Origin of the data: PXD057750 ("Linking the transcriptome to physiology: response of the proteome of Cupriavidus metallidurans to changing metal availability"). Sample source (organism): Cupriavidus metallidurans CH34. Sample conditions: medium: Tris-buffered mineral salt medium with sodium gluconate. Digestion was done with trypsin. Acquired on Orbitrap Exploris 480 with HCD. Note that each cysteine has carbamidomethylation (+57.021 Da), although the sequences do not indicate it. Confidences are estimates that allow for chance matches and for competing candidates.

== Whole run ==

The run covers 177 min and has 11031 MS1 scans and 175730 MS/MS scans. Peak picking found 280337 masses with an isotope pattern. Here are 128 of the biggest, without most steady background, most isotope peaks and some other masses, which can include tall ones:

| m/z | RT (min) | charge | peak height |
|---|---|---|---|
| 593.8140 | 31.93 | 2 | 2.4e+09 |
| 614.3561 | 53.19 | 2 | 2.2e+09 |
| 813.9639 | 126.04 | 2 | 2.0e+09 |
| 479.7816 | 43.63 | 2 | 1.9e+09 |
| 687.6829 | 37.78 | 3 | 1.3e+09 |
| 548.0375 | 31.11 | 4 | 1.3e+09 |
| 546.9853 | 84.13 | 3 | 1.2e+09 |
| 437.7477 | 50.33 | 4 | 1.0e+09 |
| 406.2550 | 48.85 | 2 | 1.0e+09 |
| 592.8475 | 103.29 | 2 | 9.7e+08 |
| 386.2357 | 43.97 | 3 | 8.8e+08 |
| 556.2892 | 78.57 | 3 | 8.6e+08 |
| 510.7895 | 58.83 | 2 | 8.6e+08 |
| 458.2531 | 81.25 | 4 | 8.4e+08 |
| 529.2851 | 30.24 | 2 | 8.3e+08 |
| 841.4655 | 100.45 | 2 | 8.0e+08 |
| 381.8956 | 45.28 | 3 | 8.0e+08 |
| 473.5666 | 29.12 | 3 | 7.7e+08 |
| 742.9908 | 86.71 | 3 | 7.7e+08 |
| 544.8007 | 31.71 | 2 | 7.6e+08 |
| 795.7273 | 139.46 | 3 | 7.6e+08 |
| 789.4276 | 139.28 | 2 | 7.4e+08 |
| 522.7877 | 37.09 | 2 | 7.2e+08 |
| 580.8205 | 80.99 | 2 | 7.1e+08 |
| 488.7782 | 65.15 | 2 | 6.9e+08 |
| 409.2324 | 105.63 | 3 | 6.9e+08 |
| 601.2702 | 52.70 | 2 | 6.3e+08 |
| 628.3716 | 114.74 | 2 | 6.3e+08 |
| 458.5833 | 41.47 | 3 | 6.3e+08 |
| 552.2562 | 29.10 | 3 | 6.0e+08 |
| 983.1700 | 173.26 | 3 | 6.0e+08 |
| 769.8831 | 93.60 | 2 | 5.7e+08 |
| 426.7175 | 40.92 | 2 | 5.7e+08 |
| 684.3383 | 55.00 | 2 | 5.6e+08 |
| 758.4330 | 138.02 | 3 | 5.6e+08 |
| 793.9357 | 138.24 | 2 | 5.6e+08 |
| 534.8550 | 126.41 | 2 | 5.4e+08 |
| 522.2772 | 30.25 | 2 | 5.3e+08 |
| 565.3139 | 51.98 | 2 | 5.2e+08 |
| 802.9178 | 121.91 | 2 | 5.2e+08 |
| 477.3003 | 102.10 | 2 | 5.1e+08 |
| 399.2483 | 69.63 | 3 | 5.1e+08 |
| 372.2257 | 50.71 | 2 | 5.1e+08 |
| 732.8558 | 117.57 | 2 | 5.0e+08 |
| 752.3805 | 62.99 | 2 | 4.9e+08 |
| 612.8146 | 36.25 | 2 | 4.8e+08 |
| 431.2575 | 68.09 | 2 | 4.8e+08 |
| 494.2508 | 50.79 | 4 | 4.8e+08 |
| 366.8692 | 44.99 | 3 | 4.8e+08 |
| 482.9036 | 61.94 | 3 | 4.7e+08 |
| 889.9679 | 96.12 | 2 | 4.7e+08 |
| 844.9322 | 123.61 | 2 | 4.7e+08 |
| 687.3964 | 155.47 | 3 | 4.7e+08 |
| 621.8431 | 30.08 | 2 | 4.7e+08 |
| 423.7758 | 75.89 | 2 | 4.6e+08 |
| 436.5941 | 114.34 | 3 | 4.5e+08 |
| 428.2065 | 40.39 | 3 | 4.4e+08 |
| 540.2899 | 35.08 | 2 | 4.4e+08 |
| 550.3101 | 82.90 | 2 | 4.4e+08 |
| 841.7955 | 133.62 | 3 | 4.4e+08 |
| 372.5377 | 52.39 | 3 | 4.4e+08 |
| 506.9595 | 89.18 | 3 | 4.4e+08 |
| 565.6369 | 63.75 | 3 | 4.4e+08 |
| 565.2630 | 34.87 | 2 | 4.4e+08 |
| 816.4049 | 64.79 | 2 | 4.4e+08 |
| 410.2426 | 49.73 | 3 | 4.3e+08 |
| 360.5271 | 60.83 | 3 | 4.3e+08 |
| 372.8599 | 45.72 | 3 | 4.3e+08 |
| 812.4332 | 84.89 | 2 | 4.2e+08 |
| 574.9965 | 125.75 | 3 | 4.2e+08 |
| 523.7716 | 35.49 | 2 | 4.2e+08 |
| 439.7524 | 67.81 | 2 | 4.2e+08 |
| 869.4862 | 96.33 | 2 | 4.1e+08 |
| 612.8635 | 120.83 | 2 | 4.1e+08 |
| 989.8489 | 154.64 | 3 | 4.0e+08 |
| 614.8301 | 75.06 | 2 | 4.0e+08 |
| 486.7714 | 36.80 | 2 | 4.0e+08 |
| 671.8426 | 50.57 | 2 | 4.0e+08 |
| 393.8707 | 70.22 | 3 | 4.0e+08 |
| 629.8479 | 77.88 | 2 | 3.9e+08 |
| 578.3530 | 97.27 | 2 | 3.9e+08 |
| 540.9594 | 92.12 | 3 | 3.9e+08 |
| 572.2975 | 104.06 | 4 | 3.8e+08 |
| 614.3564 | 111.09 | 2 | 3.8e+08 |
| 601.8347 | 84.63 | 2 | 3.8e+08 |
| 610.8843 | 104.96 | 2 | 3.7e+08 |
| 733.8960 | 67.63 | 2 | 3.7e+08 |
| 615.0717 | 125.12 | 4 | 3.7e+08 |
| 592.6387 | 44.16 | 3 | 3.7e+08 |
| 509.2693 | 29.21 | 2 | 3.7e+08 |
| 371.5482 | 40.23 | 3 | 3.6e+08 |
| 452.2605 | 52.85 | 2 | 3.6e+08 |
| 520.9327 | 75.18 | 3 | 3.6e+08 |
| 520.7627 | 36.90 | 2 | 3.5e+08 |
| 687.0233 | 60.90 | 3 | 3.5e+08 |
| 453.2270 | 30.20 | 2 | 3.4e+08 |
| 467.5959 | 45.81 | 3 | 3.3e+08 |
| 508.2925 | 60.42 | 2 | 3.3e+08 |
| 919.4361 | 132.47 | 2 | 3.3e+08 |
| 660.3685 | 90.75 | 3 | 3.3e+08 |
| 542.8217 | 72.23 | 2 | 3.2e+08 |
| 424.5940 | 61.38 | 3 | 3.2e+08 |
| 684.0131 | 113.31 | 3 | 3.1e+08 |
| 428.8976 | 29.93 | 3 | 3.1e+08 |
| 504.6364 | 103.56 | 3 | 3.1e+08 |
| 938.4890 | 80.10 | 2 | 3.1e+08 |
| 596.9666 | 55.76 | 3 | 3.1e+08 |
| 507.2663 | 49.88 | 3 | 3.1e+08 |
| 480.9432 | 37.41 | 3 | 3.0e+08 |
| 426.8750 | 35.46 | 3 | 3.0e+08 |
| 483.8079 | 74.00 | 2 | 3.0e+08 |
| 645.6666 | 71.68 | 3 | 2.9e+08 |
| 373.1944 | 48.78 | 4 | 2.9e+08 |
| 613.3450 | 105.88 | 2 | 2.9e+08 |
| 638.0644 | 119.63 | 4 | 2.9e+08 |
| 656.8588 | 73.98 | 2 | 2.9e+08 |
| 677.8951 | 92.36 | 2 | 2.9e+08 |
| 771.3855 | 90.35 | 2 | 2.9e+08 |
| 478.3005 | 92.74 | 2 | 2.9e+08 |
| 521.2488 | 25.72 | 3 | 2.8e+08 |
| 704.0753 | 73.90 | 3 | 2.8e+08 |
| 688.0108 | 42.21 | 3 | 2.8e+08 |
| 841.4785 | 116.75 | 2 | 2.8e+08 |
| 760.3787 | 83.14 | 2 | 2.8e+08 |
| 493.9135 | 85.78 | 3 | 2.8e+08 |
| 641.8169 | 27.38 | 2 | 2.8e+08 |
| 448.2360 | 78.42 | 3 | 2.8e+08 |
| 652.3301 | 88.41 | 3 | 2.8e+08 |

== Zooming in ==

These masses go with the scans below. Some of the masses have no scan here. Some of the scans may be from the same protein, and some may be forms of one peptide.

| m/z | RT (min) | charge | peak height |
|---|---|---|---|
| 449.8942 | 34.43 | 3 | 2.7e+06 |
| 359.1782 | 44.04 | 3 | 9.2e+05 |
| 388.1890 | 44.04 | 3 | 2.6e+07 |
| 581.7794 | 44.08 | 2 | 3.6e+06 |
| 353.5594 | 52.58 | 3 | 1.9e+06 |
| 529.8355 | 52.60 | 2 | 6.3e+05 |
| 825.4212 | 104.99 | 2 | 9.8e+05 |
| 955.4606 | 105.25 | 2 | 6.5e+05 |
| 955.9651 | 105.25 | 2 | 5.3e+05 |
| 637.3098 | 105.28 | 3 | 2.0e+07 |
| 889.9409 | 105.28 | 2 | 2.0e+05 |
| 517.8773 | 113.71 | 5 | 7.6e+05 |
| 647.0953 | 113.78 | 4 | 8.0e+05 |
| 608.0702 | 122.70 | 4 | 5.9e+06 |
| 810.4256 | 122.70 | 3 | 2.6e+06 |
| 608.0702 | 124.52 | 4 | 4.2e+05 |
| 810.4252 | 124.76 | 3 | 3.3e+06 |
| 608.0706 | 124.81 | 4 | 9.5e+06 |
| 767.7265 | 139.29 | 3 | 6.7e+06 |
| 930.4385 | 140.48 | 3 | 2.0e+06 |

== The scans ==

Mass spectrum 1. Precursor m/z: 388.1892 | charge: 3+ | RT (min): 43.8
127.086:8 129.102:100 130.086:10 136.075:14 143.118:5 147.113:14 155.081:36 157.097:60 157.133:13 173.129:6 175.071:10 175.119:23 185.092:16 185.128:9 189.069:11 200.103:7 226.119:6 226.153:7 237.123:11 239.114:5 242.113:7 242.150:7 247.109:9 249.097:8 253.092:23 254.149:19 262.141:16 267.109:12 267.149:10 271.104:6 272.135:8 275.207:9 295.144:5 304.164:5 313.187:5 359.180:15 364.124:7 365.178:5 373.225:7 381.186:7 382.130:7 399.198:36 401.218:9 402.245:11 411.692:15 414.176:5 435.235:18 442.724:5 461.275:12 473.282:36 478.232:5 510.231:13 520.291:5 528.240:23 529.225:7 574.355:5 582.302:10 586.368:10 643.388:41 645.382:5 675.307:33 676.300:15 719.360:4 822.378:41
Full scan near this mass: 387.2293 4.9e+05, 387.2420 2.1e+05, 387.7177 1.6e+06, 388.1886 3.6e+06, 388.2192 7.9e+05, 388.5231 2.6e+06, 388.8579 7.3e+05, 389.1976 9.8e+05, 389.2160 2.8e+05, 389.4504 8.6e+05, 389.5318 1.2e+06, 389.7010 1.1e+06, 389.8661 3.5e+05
Match: SPGVFFEHDK 99%
Protein: DNA-directed RNA polymerase subunit beta (rpoB, Q1LI20)
Ion assignments:
129.102 y1-H2O
130.086 y1-NH3
147.113 y1
157.097 a2
185.092 b2
200.103 y3++
242.113 b3
254.149 int PGV
262.141 y2
304.164 int GVF
359.180 y9+++
381.186 y3-H2O
399.198 y3
401.218 int PGVF
411.692 y6++
414.176 int FEH
510.231 y4-H2O
528.240 y4
675.307 y5
822.378 y6
Looks chimeric with: MGIALNR (2+, m/z 387.72): y1 175.119, b2 189.069, y3 402.245, y4 473.282, y5 586.368, y6 643.388

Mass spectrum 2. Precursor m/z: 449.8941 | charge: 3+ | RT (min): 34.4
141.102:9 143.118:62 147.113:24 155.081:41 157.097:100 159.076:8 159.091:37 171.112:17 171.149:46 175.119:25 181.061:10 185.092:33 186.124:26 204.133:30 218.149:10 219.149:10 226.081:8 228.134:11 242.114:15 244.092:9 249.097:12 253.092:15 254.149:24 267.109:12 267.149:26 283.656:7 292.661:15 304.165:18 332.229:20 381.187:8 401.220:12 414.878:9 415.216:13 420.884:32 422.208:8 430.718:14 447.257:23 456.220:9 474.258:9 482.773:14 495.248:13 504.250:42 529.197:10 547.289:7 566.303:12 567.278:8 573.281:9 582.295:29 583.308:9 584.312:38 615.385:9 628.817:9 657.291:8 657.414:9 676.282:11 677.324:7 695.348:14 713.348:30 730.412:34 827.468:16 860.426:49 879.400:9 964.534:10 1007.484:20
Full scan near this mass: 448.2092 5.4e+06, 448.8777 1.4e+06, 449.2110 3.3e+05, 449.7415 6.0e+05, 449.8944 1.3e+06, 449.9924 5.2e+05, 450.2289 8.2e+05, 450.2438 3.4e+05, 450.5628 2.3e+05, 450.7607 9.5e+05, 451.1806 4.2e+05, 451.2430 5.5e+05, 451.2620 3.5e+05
Against scan 1, this peptide measures about 185.11 Da heavier. Recurring here: scan 1's b2, b3 and y1. Moved by the same mass, divided by the ion's charge: scan 1's y2 to 447.257 (y4 here), y3 to 584.312 (y5 here), y3++ to 292.661 (y5++ here), y4 to 713.348 (y6 here), y5 to 860.426 (y7 here).
Match: SPGVFFEHDKGK 99%
Protein: DNA-directed RNA polymerase subunit beta (rpoB, Q1LI20)
Ion assignments:
147.113 y1
155.081 int PG
157.097 a2
185.092 b2
186.124 y2-H2O
204.133 y2
242.114 b3
249.097 int EH-H2O
253.092 int HD
254.149 int PGV
267.109 int EH
283.656 y5-H2O++
292.661 y5++
304.165 int GVF
332.229 y3
381.187 int HDK
401.220 int PGVF
420.884 y11+++
422.208 y7-NH3++
430.718 y7++
447.257 y4
495.248 y8-H2O++
504.250 y8++
566.303 y5-H2O
567.278 y5-NH3
573.281 y10-H2O++
582.295 y10++
584.312 y5
677.324 int PGVFFE
695.348 y6-H2O
713.348 y6
860.426 y7
1007.484 y8

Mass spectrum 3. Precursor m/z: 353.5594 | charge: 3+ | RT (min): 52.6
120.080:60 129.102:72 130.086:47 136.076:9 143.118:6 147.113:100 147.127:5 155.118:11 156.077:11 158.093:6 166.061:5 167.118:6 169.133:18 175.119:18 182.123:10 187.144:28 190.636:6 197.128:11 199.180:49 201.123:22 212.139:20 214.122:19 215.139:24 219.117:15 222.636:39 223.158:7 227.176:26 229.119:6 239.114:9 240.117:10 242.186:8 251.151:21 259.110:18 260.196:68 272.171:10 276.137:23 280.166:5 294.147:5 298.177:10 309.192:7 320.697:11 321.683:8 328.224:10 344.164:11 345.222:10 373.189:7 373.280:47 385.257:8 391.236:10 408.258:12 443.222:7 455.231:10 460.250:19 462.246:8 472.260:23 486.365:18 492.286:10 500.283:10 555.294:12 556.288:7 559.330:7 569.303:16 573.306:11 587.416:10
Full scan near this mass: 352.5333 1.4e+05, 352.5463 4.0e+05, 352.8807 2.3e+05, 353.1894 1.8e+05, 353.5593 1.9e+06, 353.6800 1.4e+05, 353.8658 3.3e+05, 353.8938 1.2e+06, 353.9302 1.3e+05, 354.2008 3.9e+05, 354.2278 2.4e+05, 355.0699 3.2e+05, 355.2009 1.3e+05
Match: KM(+15.99)PVTILLK 99%
Protein: DNA-directed RNA polymerase subunit beta (rpoB, Q1LI20)
Ion assignments:
129.102 y1-H2O
130.086 y1-NH3
147.113 y1
187.144 y3++
212.139 b2-CH4SO
242.186 y2-H2O
259.110 b2-NH3
260.196 y2
276.137 b2
280.166 int PVT-H2O
298.177 int PVT
309.192 b3-CH4SO
328.224 int TIL
344.164 int M(+15.99)PV
373.189 b3
373.280 y3
391.236 b7-H2O++
408.258 b4-CH4SO
455.231 b4-NH3
472.260 b4
486.365 y4
555.294 b5-H2O
573.306 b5
587.416 y5

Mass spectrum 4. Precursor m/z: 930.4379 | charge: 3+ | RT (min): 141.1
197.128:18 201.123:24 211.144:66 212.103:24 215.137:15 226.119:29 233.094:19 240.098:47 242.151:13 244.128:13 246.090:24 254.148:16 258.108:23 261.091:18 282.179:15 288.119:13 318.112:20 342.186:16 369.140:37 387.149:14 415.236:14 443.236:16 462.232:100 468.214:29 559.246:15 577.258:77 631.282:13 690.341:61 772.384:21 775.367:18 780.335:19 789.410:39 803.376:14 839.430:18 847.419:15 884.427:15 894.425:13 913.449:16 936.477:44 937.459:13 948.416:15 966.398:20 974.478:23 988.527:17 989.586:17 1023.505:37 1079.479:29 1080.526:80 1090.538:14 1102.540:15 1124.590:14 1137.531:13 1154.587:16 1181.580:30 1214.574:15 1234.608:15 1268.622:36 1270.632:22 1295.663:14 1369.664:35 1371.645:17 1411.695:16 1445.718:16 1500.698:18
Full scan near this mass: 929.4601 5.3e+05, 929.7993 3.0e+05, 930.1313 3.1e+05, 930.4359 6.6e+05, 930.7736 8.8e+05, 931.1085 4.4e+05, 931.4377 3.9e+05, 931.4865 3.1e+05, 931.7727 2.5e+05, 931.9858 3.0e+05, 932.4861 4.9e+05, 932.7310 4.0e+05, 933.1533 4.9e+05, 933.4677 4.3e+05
Match: EQEVYMGEIPLMTSTGSFVIN(+0.98)GTER 99%
Protein: DNA-directed RNA polymerase subunit beta (rpoB, Q1LI20)
Ion assignments:
211.144 int IP
233.094 int MT
240.098 b2-H2O
258.108 b2
288.119 int GTE
318.112 int MGE
342.186 int PLM
369.140 b3-H2O
387.149 b3
462.232 y4
468.214 b4-H2O
559.246 y5-H2O
577.258 y5
631.282 b5-H2O
690.341 y6
772.384 y7-NH3
780.335 b6
789.410 y7
847.419 y16-NH3++
936.477 y8
966.398 b8
1023.505 y9
1079.479 b9
1080.526 y10
1181.580 y11
1268.622 y12
1369.664 y13
1500.698 y14

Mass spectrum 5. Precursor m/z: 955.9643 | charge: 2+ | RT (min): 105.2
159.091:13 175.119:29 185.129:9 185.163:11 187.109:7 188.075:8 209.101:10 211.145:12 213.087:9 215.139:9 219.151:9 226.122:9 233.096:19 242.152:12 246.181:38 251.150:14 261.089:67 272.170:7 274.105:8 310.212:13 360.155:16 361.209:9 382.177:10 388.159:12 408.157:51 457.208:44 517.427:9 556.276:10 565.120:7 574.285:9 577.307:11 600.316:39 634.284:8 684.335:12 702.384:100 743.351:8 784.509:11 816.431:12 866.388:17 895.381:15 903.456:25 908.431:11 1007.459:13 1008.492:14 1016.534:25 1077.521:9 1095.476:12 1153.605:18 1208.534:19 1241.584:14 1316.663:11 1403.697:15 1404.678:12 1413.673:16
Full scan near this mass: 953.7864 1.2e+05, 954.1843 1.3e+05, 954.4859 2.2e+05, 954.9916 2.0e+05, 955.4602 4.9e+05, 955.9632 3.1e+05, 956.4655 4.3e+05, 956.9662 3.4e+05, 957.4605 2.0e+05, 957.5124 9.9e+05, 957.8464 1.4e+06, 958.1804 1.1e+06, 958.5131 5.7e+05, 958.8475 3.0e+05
Match: MEFVSYHLSNPPFDVK isolated at M+1 99%
Protein: DNA-directed RNA polymerase subunit beta (rpoB, Q1LI20)
Ion assignments:
187.109 int VS
233.096 a2
246.181 y2
251.150 int HL
261.089 b2
360.155 int PFD
361.209 y3
388.159 int SYH
408.157 b3
457.208 int PPFD
556.276 int PPFDV
577.307 y10++
702.384 y6
816.431 y7
903.456 y8
1007.459 b8
1016.534 y9
1153.605 y10
1208.534 b10
1316.663 y11
1403.697 y12

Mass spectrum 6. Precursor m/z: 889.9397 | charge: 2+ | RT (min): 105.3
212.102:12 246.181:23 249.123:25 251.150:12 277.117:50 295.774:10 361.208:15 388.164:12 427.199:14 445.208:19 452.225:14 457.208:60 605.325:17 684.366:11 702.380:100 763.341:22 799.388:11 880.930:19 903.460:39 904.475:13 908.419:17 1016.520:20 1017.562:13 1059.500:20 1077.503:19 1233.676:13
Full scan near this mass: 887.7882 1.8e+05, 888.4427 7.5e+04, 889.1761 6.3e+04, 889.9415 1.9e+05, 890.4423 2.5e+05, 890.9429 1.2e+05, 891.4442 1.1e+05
Match: EFVSYHLSNPPFDVK 99%
Protein: DNA-directed RNA polymerase subunit beta (rpoB, Q1LI20)
Ion assignments:
212.102 int NP
246.181 y2
249.123 a2
251.150 int HL
277.117 b2
361.208 y3
388.164 int SYH
445.208 b4-H2O
452.225 y8++
457.208 int PPFD
605.325 y5
684.366 y6-H2O
702.380 y6
763.341 b6
799.388 y7-NH3
880.930 precursor-H2O++
903.460 y8
1059.500 b9-H2O
1077.503 b9

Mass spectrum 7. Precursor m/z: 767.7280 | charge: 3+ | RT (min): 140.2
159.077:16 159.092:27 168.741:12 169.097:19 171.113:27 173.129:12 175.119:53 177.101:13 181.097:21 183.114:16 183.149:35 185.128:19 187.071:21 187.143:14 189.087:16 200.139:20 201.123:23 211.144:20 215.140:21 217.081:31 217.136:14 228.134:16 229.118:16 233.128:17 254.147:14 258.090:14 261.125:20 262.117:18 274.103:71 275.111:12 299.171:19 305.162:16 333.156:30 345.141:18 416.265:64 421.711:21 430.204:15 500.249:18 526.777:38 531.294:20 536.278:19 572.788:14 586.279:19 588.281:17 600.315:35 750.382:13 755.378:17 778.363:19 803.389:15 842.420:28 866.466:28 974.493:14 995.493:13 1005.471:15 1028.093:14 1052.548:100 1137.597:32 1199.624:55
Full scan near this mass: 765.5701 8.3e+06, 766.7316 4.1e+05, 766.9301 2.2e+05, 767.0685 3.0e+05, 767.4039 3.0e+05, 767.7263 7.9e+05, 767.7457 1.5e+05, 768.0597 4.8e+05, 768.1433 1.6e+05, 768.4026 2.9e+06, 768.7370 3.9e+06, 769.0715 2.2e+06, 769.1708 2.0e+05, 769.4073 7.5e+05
Match: SEGLQAAFNAIFPISSHN(+0.98)GLAR 90%
Protein: DNA-directed RNA polymerase subunit beta (rpoB, Q1LI20)
Ion assignments:
159.077 int EG-CO
171.113 int GL
173.129 int IS-CO
175.119 y1
183.114 int IS-H2O
183.149 int PI-CO
185.128 int AI
187.071 int EG
189.087 a2
201.123 int IS
211.144 int PI
217.081 b2
262.117 int FN
274.103 b3
299.171 int GLQ
333.156 int AFN
416.265 y4
421.711 y8++
526.777 y10++
531.294 y5
586.279 b6
600.315 y11++
755.378 y7
842.420 y8
1052.548 y10
1199.624 y11

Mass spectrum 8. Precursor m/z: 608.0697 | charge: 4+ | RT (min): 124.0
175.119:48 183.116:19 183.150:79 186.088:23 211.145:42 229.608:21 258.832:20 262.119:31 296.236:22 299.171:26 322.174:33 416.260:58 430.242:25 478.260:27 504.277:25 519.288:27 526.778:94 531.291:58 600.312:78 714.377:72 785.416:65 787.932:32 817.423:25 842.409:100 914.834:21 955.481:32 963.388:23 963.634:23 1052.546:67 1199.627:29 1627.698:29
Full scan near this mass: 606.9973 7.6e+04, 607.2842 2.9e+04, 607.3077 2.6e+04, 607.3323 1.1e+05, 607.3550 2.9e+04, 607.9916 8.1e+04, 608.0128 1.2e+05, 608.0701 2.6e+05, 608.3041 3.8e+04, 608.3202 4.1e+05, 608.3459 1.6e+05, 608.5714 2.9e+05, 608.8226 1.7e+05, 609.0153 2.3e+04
Relative to scan 7, the neutral mass is about 128.09 Da heavier. The peaks in common include that scan's y1, y4, y5, y8, y10, y10++, y11 and y11++. Moved by the same mass: scan 7's b6 to 714.377 (b7 here).
Match: KSEGLQAAFNAIFPISSHN(+0.98)GLAR 90%
Protein: DNA-directed RNA polymerase subunit beta (rpoB, Q1LI20)
Ion assignments:
175.119 y1
183.150 int PI-CO
186.088 int NA
211.145 int PI
262.119 int FN
299.171 int GLQ
322.174 b6++
416.260 y4
526.778 y10++
531.291 y5
600.312 y11++
714.377 b7
785.416 b8
842.409 y8
1052.546 y10
1199.627 y11

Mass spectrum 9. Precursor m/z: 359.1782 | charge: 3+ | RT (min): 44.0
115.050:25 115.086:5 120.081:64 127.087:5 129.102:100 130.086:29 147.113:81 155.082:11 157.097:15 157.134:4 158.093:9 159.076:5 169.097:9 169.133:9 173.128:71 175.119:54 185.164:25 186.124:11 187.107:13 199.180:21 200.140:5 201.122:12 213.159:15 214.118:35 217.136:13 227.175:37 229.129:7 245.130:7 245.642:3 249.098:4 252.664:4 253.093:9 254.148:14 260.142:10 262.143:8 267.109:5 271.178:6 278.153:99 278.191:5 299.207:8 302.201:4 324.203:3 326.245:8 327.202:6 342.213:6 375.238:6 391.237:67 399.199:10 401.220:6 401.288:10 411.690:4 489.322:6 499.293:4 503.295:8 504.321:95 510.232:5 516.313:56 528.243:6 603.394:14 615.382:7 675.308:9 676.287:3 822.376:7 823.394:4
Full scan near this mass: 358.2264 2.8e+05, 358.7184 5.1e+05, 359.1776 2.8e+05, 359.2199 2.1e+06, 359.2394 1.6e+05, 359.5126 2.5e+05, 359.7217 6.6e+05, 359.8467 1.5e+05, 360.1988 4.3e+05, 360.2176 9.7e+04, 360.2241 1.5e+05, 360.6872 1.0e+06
Relative to scan 1, the neutral mass is about 87.03 Da lighter. The two peak together, so the shorter may have broken off the longer in the ion source. The peaks in common include scan 1's y1, y2, y3, y4, y5, y6 and y6++. Moved by the same mass: scan 1's b3 to 155.082 (b2 here).
Match: PGVFFEHDK 99%
Protein: DNA-directed RNA polymerase subunit beta (rpoB, Q1LI20)
Ion assignments:
120.081 immonium F
127.087 a2
129.102 y1-H2O
130.086 y1-NH3
147.113 y1
155.082 b2
254.148 b3
262.143 y2
399.199 y3
401.220 b4
411.690 y6++
510.232 y4-H2O
528.243 y4
675.308 y5
822.376 y6

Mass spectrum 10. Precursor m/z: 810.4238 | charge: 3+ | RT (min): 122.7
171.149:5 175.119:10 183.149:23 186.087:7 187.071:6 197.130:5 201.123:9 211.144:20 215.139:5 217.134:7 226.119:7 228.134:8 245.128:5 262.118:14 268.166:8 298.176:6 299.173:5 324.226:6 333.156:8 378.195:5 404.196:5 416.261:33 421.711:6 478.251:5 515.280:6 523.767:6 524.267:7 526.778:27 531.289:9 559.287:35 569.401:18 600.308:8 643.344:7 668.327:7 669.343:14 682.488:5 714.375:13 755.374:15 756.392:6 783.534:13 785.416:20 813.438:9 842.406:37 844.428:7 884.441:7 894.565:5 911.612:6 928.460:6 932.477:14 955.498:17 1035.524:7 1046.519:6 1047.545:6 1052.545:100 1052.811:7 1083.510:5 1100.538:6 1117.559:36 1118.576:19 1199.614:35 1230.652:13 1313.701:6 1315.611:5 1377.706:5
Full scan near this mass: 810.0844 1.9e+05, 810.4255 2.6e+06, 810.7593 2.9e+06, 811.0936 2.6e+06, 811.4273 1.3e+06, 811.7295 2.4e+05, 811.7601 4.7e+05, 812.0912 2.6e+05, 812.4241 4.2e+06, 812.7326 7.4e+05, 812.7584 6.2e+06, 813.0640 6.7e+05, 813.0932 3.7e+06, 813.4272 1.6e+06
Same neutral mass as scan 8, in a different charge state. Recurring here: that scan's y1, y4, y5, y8, y10, y10++, y11 and y11++.
Match: KSEGLQAAFNAIFPISSHN(+0.98)GLAR 99%
Protein: DNA-directed RNA polymerase subunit beta (rpoB, Q1LI20)
Ion assignments:
175.119 y1
183.149 int PI-CO
186.087 int NA
187.071 int EG
201.123 int IS
211.144 int PI
217.134 int FP-CO
245.128 int FP
262.118 int FN
298.176 int PIS
299.173 int GLQ
333.156 int AFN
378.195 y7++
404.196 int AAFN
416.261 y4
421.711 y8++
478.251 y9++
515.280 b5
523.767 b10++
524.267 b10++ 13C
526.778 y10++
531.289 y5
559.287 b11++
600.308 y11++
643.344 b6
714.375 b7
755.374 y7
785.416 b8
842.406 y8
932.477 b9
955.498 y9
1035.524 y10-NH3
1046.519 b10
1052.545 y10
1100.538 b11-NH3
1117.559 b11
1199.614 y11
1230.652 b12
1377.706 b13

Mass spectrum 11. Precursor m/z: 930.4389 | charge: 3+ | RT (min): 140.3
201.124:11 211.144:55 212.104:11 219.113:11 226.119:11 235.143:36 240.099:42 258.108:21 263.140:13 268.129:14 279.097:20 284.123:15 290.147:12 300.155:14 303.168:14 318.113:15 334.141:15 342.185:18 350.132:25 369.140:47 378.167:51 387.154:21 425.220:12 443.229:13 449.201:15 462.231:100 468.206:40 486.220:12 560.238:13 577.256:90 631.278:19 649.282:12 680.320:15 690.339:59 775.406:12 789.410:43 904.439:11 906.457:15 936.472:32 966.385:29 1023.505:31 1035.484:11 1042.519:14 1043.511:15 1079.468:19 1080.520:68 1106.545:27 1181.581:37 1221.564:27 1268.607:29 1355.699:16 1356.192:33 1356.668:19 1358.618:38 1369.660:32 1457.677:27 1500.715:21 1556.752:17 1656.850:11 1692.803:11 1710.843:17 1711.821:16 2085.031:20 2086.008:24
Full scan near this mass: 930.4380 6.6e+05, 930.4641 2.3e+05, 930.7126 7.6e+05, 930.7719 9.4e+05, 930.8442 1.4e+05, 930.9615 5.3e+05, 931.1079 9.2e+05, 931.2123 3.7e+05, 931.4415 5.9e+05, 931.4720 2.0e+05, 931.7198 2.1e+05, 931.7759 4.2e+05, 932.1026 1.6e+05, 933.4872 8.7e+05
The same precursor as scan 4. The peaks in common include scan 4's y7, y8, y9, y10, y11, y12, y13 and y14.
Match: EQEVYMGEIPLMTSTGSFVIN(+0.98)GTER 99%
Protein: DNA-directed RNA polymerase subunit beta (rpoB, Q1LI20)
Ion assignments:
211.144 int IP
235.143 int VY-CO
240.099 b2-H2O
258.108 b2
263.140 int VY
300.155 int GEI
318.113 int MGE
342.185 int PLM
369.140 b3-H2O
387.154 b3
443.229 int PLMT
462.231 y4
468.206 b4-H2O
486.220 b4
560.238 y5-NH3
577.256 y5
631.278 b5-H2O
649.282 b5
690.339 y6
789.410 y7
936.472 y8
966.385 b8
1023.505 y9
1079.468 b9
1080.520 y10
1181.581 y11
1268.607 y12
1369.660 y13
1500.715 y14
1692.803 y16-H2O
1710.843 y16

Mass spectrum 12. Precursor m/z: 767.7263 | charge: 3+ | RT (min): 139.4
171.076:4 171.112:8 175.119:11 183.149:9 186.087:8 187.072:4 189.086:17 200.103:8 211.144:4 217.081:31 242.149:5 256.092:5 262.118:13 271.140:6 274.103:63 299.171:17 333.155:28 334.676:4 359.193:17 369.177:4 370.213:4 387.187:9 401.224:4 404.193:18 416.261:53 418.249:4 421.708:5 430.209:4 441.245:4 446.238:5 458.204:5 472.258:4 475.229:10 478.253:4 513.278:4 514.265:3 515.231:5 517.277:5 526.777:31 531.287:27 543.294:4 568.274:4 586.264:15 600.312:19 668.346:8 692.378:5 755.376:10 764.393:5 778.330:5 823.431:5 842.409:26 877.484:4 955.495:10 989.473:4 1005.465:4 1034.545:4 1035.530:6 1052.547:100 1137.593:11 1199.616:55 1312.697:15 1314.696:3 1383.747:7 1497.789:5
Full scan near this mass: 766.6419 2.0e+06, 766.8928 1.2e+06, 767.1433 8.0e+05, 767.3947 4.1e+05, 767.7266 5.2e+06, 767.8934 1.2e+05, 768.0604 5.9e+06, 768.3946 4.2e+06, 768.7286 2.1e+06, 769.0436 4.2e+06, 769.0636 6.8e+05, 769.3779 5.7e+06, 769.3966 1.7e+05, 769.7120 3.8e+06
Same precursor as scan 7. Recurring here: scan 7's y5, y7, y8, y8++, y10, y10++, y11 and y11++.
Match: SEGLQAAFNAIFPISSHN(+0.98)GLAR 99%
Protein: DNA-directed RNA polymerase subunit beta (rpoB, Q1LI20)
Ion assignments:
171.112 int GL
175.119 y1
183.149 int PI-CO
186.087 int NA
187.072 int EG
189.086 a2
200.103 int QA
211.144 int PI
217.081 b2
242.149 int LQ
256.092 b3-H2O
262.118 int FN
271.140 int QAA
274.103 b3
299.171 int GLQ
333.155 int AFN
334.676 y6++
359.193 a4
369.177 b4-H2O
387.187 b4
404.193 int AAFN
416.261 y4
421.708 y8++
446.238 int FNAI
478.253 y9++
514.265 y5-NH3
526.777 y10++
531.287 y5
568.274 b6-H2O
600.312 y11++
668.346 y6
692.378 y13++
755.376 y7
842.409 y8
955.495 y9
989.473 b10
1034.545 y10-H2O
1035.530 y10-NH3
1052.547 y10
1199.616 y11
1312.697 y12
1383.747 y13
1497.789 y14

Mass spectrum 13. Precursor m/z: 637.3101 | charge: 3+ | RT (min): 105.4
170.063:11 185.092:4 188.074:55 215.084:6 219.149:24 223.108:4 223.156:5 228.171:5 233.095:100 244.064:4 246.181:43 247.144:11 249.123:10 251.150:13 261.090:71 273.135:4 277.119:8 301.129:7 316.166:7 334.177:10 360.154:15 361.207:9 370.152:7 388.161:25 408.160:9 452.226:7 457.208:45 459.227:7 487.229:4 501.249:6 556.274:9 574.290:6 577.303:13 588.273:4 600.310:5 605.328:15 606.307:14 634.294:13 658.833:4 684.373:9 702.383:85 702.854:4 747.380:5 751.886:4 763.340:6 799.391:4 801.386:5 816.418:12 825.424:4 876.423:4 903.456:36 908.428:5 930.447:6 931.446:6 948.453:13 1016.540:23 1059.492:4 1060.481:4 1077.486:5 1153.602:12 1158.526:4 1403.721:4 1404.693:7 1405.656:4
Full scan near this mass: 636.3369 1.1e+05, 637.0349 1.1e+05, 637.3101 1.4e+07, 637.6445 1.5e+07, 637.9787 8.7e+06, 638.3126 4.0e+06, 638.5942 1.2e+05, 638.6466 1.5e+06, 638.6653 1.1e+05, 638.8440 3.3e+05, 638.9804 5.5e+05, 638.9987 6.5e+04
Against scan 6, this peptide measures about 131.04 Da heavier. The two peak together, so the shorter may have broken off the longer in the ion source. Recurring here: scan 6's y2, y3, y5, y6, y8 and y8++. Shifted by that mass: that scan's b2 to 408.160 (b3 here).
Match: MEFVSYHLSNPPFDVK 99%
Protein: DNA-directed RNA polymerase subunit beta (rpoB, Q1LI20)
Ion assignments:
219.149 int FV-CO
223.156 int HL-CO
228.171 y2-H2O
233.095 a2
246.181 y2
247.144 int FV
249.123 int EF-CO
251.150 int HL
261.090 b2
273.135 int YH-CO
277.119 int EF
301.129 int YH
316.166 int FVS-H2O
334.177 int FVS
360.154 int PFD
361.207 y3
370.152 int SYH-H2O
388.161 int SYH
408.160 b3
452.226 y8++
457.208 int PPFD
459.227 int PFDV
487.229 int VSYH
501.249 int SYHL
556.274 int PPFDV
577.303 y10++
605.328 y5
658.833 y11++
684.373 y6-H2O
702.383 y6
751.886 y13++
799.391 y7-NH3
816.418 y7
825.424 y14++
903.456 y8
1016.540 y9
1153.602 y10

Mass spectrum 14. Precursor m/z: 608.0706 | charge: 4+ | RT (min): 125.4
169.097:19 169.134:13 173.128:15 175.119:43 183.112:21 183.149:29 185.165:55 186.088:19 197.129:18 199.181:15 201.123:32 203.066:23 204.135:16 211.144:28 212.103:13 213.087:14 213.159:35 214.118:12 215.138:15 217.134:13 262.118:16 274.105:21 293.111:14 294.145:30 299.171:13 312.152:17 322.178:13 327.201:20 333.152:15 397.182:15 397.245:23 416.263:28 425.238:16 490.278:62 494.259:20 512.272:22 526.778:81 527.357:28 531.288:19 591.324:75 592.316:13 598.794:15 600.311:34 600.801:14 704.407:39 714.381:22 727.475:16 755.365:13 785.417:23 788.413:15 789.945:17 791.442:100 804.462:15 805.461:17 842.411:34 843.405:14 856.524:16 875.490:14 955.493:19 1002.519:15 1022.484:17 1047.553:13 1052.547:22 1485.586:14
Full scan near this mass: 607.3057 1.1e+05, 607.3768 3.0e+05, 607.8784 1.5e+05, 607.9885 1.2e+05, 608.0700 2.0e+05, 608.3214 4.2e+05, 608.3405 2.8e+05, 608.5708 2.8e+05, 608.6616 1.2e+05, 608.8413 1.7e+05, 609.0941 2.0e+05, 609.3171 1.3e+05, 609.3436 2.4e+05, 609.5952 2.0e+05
The same precursor as scan 8. The peaks in common include that scan's b8, y1, y4, y5, y8, y10, y10++ and y11++.
Match: KSEGLQAAFNAIFPISSHN(+0.98)GLAR 98%
Protein: DNA-directed RNA polymerase subunit beta (rpoB, Q1LI20)
Ion assignments:
175.119 y1
274.105 int SEG
299.171 int GLQ
322.178 b6++
416.263 y4
526.778 y10++
531.288 y5
600.311 y11++
714.381 b7
785.417 b8
842.411 y8
955.493 y9
1052.547 y10

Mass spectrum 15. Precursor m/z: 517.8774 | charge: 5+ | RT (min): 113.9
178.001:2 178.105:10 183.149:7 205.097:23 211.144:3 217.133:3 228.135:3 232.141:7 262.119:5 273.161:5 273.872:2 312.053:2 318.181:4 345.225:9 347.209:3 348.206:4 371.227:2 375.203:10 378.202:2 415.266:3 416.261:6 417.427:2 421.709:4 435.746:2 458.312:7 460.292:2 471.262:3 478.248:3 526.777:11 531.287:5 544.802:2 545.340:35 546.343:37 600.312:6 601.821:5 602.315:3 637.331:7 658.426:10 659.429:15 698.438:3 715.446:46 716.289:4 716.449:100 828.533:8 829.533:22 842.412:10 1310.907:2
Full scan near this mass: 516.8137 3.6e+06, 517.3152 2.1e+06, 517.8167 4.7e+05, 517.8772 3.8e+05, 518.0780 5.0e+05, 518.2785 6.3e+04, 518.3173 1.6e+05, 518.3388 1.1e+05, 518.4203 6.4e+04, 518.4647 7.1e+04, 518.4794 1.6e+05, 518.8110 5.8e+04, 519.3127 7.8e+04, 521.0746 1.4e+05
Against scan 14, the neutral mass is about 156.10 Da heavier. Shared peaks include scan 14's y4, y5, y8, y10++ and y11++.
Match: RKSEGLQAAFNAIFPISSHN(+0.98)GLAR 90%
Protein: DNA-directed RNA polymerase subunit beta (rpoB, Q1LI20)
Ion assignments:
178.105 b3-NH3++
416.261 y4
421.709 y8++
435.746 b8++
471.262 b9++
478.248 y9++
526.777 y10++
531.287 y5
544.802 b10++
600.312 y11++
601.821 b11++
637.331 b12++
842.412 y8

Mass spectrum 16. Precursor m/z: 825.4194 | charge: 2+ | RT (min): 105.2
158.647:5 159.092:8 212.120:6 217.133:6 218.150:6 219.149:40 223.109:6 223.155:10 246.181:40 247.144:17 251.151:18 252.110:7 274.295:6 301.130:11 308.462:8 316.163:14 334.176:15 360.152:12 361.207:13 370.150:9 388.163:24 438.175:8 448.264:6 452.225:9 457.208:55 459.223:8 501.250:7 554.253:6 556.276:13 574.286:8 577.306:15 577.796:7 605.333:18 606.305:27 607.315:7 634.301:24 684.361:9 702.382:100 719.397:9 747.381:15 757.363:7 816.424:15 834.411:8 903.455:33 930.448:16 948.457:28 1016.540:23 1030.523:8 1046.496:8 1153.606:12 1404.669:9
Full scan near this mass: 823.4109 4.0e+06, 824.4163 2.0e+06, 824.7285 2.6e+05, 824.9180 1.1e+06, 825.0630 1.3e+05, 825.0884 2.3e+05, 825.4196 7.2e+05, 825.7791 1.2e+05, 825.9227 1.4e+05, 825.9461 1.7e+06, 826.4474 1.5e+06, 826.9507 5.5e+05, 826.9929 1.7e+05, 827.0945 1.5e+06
Relative to scan 6, the neutral mass is about 129.04 Da lighter. The peaks in common include that scan's y2, y3, y5, y6 and y8. Moved by the same mass: scan 6's b6 to 634.301 (b5 here), b9 to 948.457 (b8 here).
Match: FVSYHLSNPPFDVK 99%
Protein: DNA-directed RNA polymerase subunit beta (rpoB, Q1LI20)
Ion assignments:
219.149 a2
223.155 int HL-CO
246.181 y2
247.144 b2
251.151 int HL
301.130 int YH
316.163 b3-H2O
334.176 b3
361.207 y3
370.150 int SYH-H2O
388.163 int SYH
452.225 int HLSN
457.208 int PPFD
459.223 int PFDV
556.276 int PPFDV
577.306 y10++
605.333 y5
606.305 a5
634.301 b5
702.382 y6
747.381 b6
816.424 y7
834.411 b7
903.455 y8
930.448 b8-H2O
948.457 b8
1016.540 y9
1153.606 y10
1404.669 b12

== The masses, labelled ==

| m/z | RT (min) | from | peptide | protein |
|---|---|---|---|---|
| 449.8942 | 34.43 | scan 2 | SPGVFFEHDKGK | rpoB |
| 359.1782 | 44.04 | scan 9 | PGVFFEHDK | rpoB |
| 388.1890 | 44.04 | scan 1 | SPGVFFEHDK | rpoB |
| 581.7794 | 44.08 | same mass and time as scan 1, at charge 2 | SPGVFFEHDK | rpoB |
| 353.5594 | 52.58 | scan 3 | KM(+15.99)PVTILLK | rpoB |
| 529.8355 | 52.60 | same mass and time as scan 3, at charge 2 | KM(+15.99)PVTILLK | rpoB |
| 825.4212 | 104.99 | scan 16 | FVSYHLSNPPFDVK | rpoB |
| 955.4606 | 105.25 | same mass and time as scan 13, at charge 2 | MEFVSYHLSNPPFDVK | rpoB |
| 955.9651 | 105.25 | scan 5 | MEFVSYHLSNPPFDVK isolated at M+1 | rpoB |
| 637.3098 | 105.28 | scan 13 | MEFVSYHLSNPPFDVK | rpoB |
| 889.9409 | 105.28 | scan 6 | EFVSYHLSNPPFDVK | rpoB |
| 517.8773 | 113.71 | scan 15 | RKSEGLQAAFNAIFPISSHN(+0.98)GLAR | rpoB |
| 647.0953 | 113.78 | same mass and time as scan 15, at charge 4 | RKSEGLQAAFNAIFPISSHN(+0.98)GLAR | rpoB |
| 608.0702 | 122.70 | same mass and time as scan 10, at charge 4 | KSEGLQAAFNAIFPISSHN(+0.98)GLAR | rpoB |
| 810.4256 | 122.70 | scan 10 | KSEGLQAAFNAIFPISSHN(+0.98)GLAR | rpoB |
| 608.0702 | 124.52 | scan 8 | KSEGLQAAFNAIFPISSHN(+0.98)GLAR | rpoB |
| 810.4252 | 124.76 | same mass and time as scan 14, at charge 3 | KSEGLQAAFNAIFPISSHN(+0.98)GLAR | rpoB |
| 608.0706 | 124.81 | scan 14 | KSEGLQAAFNAIFPISSHN(+0.98)GLAR | rpoB |
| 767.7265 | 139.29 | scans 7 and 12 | SEGLQAAFNAIFPISSHN(+0.98)GLAR | rpoB |
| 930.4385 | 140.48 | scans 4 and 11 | EQEVYMGEIPLMTSTGSFVIN(+0.98)GTER | rpoB |

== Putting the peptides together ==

- Scans 1, 2, 3, 4, 5, 6, 7, 8, 9, 10, 11, 12, 13, 14, 15 and 16: 11 peptides of DNA-directed RNA polymerase subunit beta (rpoB, Q1LI20). These scans cover residues 48-87, 122-146, 155-166 and 206-214 of its 1368 residues.